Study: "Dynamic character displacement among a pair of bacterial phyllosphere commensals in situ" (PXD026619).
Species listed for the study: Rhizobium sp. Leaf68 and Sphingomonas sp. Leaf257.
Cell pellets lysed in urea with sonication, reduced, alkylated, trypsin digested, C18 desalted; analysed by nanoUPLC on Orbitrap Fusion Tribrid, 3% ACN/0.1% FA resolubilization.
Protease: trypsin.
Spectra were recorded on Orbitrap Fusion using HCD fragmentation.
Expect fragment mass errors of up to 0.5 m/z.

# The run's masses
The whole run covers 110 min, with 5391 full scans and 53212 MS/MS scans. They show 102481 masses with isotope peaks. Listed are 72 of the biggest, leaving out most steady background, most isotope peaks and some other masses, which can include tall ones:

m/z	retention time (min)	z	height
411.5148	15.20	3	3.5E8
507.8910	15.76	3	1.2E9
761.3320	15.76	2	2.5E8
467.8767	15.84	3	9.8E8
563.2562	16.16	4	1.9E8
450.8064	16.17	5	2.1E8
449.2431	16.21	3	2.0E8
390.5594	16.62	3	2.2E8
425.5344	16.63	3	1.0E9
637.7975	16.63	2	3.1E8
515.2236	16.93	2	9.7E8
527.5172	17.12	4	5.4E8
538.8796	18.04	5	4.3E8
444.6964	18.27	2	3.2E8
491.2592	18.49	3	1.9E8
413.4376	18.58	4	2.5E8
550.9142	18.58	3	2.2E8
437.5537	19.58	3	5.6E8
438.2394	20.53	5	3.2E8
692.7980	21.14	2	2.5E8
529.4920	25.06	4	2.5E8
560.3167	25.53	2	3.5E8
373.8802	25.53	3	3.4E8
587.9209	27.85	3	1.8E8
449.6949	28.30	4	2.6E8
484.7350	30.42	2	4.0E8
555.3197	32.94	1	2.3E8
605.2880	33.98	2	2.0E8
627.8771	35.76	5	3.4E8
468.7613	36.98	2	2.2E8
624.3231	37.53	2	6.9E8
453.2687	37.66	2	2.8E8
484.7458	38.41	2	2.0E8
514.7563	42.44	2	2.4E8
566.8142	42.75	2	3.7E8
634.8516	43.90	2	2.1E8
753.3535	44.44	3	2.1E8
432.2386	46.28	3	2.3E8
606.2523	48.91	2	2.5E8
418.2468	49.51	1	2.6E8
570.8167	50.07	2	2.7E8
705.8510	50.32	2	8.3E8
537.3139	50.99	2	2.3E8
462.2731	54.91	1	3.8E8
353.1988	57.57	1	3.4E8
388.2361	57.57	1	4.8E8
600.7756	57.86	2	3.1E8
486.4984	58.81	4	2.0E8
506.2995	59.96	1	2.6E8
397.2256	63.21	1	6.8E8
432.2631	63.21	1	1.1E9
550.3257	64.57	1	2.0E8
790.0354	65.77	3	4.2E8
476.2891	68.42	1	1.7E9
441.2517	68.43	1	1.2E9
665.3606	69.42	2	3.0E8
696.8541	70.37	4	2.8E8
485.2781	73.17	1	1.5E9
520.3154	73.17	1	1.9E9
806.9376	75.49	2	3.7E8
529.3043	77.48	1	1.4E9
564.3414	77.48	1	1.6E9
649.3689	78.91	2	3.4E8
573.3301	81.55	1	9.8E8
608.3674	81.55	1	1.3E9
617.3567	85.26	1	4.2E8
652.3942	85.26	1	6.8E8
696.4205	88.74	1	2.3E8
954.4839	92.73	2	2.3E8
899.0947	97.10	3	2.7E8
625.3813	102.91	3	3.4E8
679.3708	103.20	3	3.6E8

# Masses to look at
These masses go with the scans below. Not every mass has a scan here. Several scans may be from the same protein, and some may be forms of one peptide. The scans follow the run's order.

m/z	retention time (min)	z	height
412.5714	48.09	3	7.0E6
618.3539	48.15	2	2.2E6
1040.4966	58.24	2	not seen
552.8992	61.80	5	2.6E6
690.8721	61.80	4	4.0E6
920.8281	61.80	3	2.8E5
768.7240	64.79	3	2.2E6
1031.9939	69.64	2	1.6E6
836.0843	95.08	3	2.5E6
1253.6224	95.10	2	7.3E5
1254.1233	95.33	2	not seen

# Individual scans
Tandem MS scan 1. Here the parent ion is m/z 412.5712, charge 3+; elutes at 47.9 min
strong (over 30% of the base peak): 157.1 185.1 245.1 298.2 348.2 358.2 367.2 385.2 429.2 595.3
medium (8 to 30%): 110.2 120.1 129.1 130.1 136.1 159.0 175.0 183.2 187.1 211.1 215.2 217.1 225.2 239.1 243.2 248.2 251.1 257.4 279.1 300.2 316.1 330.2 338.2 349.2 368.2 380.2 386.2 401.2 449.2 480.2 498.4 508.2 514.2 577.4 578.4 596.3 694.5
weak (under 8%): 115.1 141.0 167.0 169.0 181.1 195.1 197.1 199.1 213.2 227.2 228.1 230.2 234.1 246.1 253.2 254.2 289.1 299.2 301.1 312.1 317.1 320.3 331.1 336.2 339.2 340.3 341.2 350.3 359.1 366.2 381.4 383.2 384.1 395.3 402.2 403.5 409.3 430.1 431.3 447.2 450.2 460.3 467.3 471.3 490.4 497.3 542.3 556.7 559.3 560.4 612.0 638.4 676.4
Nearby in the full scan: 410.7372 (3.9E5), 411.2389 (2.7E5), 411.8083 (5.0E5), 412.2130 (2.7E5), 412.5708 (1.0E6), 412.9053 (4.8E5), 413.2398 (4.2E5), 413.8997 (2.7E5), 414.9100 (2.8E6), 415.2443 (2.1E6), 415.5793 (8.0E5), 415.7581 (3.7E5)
Call: LADEIVPIHTK
Estimated confidence: secure
Marked peaks: imm. H (110.2), y1-H2O (129.1), a2 (157.1), b2 (185.1), y2-H2O (230.2), y2 (248.2), y5(2+) (298.2), b3 (300.2), y6(2+) (348.2), y3-H2O (367.2), y3 (385.2), y3 13C (386.2), a4 (401.2), b4 (429.2), b4 13C (430.1), y4 (498.4), b5 (542.3), y5 (595.3), y5 13C (596.3), y6 (694.5)

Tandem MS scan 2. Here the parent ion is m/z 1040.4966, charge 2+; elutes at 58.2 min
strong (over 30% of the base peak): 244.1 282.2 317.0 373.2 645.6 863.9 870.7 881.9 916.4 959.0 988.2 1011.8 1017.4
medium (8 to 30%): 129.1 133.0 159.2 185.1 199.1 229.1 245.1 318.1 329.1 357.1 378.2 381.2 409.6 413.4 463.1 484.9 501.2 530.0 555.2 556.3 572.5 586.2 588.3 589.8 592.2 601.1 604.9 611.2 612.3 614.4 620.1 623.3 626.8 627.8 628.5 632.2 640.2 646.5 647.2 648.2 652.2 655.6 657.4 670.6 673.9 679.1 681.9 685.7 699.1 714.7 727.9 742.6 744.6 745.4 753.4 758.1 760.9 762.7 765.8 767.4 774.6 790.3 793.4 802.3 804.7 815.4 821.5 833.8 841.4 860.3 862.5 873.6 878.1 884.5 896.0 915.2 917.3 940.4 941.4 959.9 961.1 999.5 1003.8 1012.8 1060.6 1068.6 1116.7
Call: SVGISGC[Carbamidomethyl]EPETM[Oxidation]GLGPIGSSK picked at isotope +1
Estimated confidence: uncertain
Marked peaks: y1-H2O (129.1), a2 (159.2), b3 (244.1), a4 (329.1), b4 (357.1), y4 (378.2), b6 (501.2), y6 (588.3), y13(2+) or y7 (645.6), b8 (790.3), y9 (815.4)

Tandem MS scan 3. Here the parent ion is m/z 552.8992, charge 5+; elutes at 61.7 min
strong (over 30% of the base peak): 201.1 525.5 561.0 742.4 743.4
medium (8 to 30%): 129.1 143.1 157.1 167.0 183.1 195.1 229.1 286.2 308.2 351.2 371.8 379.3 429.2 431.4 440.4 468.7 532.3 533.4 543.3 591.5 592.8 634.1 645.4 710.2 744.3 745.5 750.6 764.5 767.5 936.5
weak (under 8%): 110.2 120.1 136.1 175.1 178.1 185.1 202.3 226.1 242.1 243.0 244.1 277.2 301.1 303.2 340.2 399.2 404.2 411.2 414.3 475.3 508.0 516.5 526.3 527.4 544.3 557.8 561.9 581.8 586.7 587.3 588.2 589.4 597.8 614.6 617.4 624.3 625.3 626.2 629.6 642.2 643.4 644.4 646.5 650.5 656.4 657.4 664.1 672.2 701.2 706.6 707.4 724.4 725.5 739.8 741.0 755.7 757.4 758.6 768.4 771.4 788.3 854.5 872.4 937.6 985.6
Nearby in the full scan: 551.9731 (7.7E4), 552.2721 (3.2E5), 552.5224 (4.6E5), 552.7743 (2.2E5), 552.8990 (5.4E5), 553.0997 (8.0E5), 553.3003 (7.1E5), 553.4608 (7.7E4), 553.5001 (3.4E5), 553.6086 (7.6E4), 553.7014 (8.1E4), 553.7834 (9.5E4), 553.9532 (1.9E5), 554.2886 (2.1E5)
Call: DLGLKDETINKDGGAIAIGHPLGATGAR
Estimated confidence: secure
Marked peaks: imm. H (110.2), y1-H2O (157.1), y1 (175.1), a2 (201.1), b2 (229.1), b3 (286.2), y3 (303.2), y8(2+) (371.8), b4 (399.2), y4 (404.2), y9(2+) (440.4), y10(2+) (468.7), y5 (475.3), y11(2+) (525.5), y6 (532.3), y6 13C (533.4), y12(2+) (561.0), y19(3+) (592.8), b6 (642.2), y7 (645.4), y7 13C (646.5), y16(2+) (710.2), y8-H2O (724.4), y8 (742.4), y8 13C (743.4), y23(3+) (745.5), b15(2+) (764.5), y17(2+) (767.5), b7 (771.4), b8-H2O (854.5), b8 (872.4), y10 (936.5), y10 13C (937.6), b9 (985.6)

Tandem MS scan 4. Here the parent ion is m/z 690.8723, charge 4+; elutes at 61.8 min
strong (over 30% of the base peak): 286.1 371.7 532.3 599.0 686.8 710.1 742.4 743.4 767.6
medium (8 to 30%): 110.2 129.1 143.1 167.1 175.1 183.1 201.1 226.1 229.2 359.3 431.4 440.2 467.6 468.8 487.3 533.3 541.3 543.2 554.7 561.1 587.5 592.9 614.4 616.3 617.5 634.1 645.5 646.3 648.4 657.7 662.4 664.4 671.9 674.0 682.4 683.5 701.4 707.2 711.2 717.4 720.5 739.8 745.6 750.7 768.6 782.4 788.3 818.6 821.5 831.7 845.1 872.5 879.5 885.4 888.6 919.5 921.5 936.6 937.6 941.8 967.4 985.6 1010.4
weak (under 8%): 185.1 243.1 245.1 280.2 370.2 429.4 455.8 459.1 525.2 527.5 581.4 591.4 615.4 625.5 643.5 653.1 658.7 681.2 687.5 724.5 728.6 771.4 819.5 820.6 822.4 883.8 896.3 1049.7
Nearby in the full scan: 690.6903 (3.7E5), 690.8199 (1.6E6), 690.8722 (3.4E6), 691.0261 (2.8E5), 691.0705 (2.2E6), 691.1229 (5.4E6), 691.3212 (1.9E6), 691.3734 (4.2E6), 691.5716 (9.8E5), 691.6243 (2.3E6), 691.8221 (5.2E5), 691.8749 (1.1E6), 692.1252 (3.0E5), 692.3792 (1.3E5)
Same neutral mass as scan 3, in a different charge state and at about the same time. Shared peaks include that scan's y1, y6, y7, y8, y8(2+), y10, y16(2+) and y17(2+).
Call: DLGLKDETINKDGGAIAIGHPLGATGAR
Estimated confidence: secure
Marked peaks: imm. H (110.2), y1 (175.1), a2 (201.1), b2 (229.2), b3 (286.1), y8(2+) (371.7), b5 (527.5), y6 (532.3), y6 13C (533.3), b11(2+) or a6 (614.4), y7 (645.5), y7 13C (646.3), y14(2+) (653.1), b12(2+) (671.9), prec-H2O(4+) (686.8), y16(2+) (710.1), y8-H2O (724.5), y8 (742.4), y8 13C (743.4), y17(2+) (767.6), b7 (771.4), y18(2+) (831.7), b8 (872.5), y9 (879.5), y19(2+) (888.6), y10-NH3 (919.5), y10 (936.6), y10 13C (937.6), b19(2+) (941.8), b9 (985.6), b20(2+) (1010.4)

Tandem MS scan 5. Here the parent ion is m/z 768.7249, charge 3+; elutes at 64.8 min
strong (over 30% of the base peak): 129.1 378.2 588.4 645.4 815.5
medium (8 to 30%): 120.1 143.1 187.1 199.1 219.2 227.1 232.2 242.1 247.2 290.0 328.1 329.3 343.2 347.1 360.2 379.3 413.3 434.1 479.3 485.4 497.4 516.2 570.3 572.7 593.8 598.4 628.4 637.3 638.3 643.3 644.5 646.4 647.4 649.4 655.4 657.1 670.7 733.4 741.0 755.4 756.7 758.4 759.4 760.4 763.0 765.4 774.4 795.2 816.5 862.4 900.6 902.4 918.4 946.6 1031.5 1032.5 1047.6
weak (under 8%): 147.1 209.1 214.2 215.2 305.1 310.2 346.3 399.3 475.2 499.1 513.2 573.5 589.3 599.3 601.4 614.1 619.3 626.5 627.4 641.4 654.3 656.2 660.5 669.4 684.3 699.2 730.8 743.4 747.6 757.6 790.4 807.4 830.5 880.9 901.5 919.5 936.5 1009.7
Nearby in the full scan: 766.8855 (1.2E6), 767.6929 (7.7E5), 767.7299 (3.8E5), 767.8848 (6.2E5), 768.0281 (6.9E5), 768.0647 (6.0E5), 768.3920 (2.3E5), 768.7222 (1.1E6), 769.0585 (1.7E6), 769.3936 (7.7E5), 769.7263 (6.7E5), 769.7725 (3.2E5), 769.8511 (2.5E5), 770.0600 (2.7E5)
Call: IKSVGISGC[Carbamidomethyl]EPETMGLGPIGSSK
Estimated confidence: secure
Marked peaks: y1-H2O (129.1), y1 (147.1), b2 (242.1), b3 (329.3), y4-H2O (360.2), y4 (378.2), y4 13C (379.3), b5 (485.4), y6 (588.4), y6 13C (589.3), b6 (598.4), b6 13C (599.3), y13(2+) (637.3), y7 (645.4), y7 13C (646.4), y8 (758.4), prec-H2O(3+) (763.0), y9 (815.5), y9 13C (816.5), b16(2+) (830.5), y10 (946.6), b10 (1031.5), b10 13C (1032.5), y11 (1047.6)

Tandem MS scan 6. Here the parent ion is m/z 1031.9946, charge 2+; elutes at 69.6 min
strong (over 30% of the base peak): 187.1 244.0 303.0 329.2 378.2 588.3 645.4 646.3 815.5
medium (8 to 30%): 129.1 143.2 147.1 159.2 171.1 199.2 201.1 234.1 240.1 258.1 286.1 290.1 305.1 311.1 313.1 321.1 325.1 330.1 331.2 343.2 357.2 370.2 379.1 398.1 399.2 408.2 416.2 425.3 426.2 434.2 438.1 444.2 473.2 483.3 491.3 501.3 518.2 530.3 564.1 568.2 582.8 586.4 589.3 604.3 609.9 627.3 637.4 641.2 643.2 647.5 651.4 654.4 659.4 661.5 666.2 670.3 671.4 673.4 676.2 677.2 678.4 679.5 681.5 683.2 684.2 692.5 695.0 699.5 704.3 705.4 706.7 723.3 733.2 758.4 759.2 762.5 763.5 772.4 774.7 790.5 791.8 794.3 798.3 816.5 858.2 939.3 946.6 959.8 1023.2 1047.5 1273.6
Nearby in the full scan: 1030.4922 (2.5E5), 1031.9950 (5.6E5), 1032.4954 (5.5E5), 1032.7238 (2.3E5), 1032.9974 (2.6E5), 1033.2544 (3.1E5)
Against scan 5, this peptide measures about 241.18 Da lighter. Recurring here: that scan's y4, y6, y7, y8, y9, y10, y11 and y13(2+). Shifted by that mass: that scan's b5 to 244.0 (b3 here), b6 to 357.2 (b4 here).
Call: SVGISGC[Carbamidomethyl]EPETMGLGPIGSSK
Estimated confidence: secure
Marked peaks: y1-H2O (129.1), y1 (147.1), a2 (159.2), b2 (187.1), y2 (234.1), b3 (244.0), y3 (321.1), a4 (329.2), b4 (357.2), y4 (378.2), y4 13C (379.1), a5 (416.2), b5-H2O (426.2), b5 (444.2), b6-H2O (483.3), y5 (491.3), b6 (501.3), y6 (588.3), y6 13C (589.3), y7-H2O (627.3), y13(2+) (637.4), b7-H2O (643.2), y7 (645.4), y7 13C (646.3), y8 (758.4), b8-H2O (772.4), y9 (815.5), y9 13C (816.5), y10 (946.6), prec-H2O(2+) (1023.2), y11 (1047.5), y13 (1273.6)

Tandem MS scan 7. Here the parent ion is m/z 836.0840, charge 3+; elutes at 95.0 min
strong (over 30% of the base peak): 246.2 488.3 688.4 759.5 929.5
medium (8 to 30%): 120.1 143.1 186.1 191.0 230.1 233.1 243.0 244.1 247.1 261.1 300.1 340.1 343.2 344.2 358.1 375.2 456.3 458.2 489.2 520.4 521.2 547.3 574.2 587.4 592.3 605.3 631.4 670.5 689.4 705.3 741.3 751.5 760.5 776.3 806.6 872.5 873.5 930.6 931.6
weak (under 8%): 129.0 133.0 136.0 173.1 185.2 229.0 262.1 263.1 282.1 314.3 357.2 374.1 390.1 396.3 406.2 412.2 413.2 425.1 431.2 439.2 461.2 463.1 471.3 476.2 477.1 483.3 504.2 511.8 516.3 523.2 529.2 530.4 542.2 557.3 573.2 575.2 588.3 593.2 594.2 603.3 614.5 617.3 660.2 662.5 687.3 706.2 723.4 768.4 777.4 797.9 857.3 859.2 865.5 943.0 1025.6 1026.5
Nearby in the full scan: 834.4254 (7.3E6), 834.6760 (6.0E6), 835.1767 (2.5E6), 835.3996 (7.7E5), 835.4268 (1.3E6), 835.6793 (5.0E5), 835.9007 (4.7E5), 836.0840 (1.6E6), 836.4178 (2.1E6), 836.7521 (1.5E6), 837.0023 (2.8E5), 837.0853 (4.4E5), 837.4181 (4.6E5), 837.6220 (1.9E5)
Call: DGGQYALATQC[Carbamidomethyl]IGGGQGIATVLERA
Estimated confidence: secure
Marked peaks: imm. Y (136.0), b2 (173.1), b3 (230.1), y2 (246.2), b4-H2O (340.1), y3-H2O (357.2), b4 (358.1), y3 (375.2), y4-NH3 (471.3), y4 (488.3), y4 13C (489.2), b5-NH3 (504.2), b5 (521.2), y5 (587.4), y5 13C (588.3), b6 (592.3), b6 13C (593.2), b7-H2O (687.3), y6 (688.4), y6 13C (689.4), b7 (705.3), b7 13C (706.2), y15(2+) (751.5), y7 (759.5), y7 13C (760.5), b8 (776.3), b8 13C (777.4), y8 (872.5), y9 (929.5), y9 13C (930.6)

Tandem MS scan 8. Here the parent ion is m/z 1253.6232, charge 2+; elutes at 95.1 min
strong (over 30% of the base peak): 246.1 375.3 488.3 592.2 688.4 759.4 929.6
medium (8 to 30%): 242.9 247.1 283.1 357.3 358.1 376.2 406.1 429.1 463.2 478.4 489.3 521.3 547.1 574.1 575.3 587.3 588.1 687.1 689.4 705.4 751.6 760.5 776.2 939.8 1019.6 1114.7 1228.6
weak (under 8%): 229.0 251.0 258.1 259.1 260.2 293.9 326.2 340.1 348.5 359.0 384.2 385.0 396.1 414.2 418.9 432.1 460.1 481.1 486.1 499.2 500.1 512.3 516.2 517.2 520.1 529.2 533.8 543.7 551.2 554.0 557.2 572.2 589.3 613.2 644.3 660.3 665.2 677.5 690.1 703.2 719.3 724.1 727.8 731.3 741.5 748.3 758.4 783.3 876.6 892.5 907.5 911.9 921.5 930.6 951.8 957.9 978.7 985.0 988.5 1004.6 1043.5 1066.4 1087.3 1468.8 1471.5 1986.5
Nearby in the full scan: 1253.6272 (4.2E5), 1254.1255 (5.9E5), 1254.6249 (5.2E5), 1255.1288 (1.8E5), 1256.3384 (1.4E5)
The same neutral mass as scan 7, at another charge and at about the same time. Shared peaks include scan 7's y2, y3, y4, y5, y6, y7, y9 and y15(2+).
Call: DGGQYALATQC[Carbamidomethyl]IGGGQGIATVLERA
Estimated confidence: secure
Marked peaks: y2 (246.1), b4-H2O (340.1), y3-H2O (357.3), b4 (358.1), b4 13C (359.0), y3 (375.3), y3 13C (376.2), y4 (488.3), y4 13C (489.3), b5 (521.3), b6-H2O (574.1), b6-NH3 (575.3), y5 (587.3), y5 13C (588.1), b6 (592.2), y6 (688.4), y6 13C (689.4), b7 (705.4), y7-H2O (741.5), a8 (748.3), y15(2+) (751.6), b8-H2O (758.4), y7 (759.4), y7 13C (760.5), b8 (776.2), y9 (929.6), y9 13C (930.6), b10-NH3 (988.5), y11 (1114.7), y13 (1228.6)

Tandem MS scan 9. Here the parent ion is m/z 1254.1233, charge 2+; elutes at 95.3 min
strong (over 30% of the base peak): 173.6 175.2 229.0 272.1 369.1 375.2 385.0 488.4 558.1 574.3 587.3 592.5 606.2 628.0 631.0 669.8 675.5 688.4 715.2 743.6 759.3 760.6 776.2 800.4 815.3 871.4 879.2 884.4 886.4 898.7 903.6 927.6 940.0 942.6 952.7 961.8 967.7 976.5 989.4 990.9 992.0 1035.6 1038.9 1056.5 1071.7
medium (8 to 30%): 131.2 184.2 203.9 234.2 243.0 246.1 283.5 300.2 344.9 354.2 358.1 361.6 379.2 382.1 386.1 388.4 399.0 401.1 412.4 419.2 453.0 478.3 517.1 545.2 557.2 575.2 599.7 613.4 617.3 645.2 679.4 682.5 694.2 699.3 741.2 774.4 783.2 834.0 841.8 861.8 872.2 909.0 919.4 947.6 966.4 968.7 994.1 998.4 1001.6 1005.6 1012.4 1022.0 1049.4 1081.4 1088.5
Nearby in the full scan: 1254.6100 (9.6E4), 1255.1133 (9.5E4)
Call: DGGQYALATQC[Carbamidomethyl]IGGGQGIATVLERA picked at isotope +1
Estimated confidence: secure
Marked peaks: y2 (246.1), b4 (358.1), y3 (375.2), y4 (488.4), b6-H2O (574.3), y5 (587.3), y6 (688.4), y7 or b8-NH3 (759.3), b8 (776.2), b10 (1005.6)

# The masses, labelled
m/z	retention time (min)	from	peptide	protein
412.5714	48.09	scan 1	LADEIVPIHTK	Thiolase family protein (A0ABU5LNG7)
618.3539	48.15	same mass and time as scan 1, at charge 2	LADEIVPIHTK	Thiolase family protein (A0ABU5LNG7)
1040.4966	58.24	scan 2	SVGISGC[Carbamidomethyl]EPETM[Oxidation]GLGPIGSSK picked at isotope +1 (uncertain)	Thiolase family protein (A0ABU5LNG7), if the peptide is right
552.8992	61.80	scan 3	DLGLKDETINKDGGAIAIGHPLGATGAR	Thiolase family protein (A0ABU5LNG7)
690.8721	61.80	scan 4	DLGLKDETINKDGGAIAIGHPLGATGAR	Thiolase family protein (A0ABU5LNG7)
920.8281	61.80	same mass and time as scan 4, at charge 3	DLGLKDETINKDGGAIAIGHPLGATGAR	Thiolase family protein (A0ABU5LNG7)
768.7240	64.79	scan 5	IKSVGISGC[Carbamidomethyl]EPETMGLGPIGSSK	Thiolase family protein (A0ABU5LNG7)
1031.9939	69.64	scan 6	SVGISGC[Carbamidomethyl]EPETMGLGPIGSSK	Thiolase family protein (A0ABU5LNG7)
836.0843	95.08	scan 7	DGGQYALATQC[Carbamidomethyl]IGGGQGIATVLERA	Thiolase family protein (A0ABU5LNG7)
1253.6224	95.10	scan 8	DGGQYALATQC[Carbamidomethyl]IGGGQGIATVLERA	Thiolase family protein (A0ABU5LNG7)
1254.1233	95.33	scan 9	DGGQYALATQC[Carbamidomethyl]IGGGQGIATVLERA picked at isotope +1	Thiolase family protein (A0ABU5LNG7)

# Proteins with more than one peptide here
- Scans 1, 3, 4, 5, 6, 7, 8 and 9: 5 peptides of Thiolase family protein (N4G62_05440, A0ABU5LNG7, Sphingomonas sanguinis). These scans cover residues 185-195, 261-283, 315-342 and 354-378 of its 378 residues. Scan 2 may belong here too.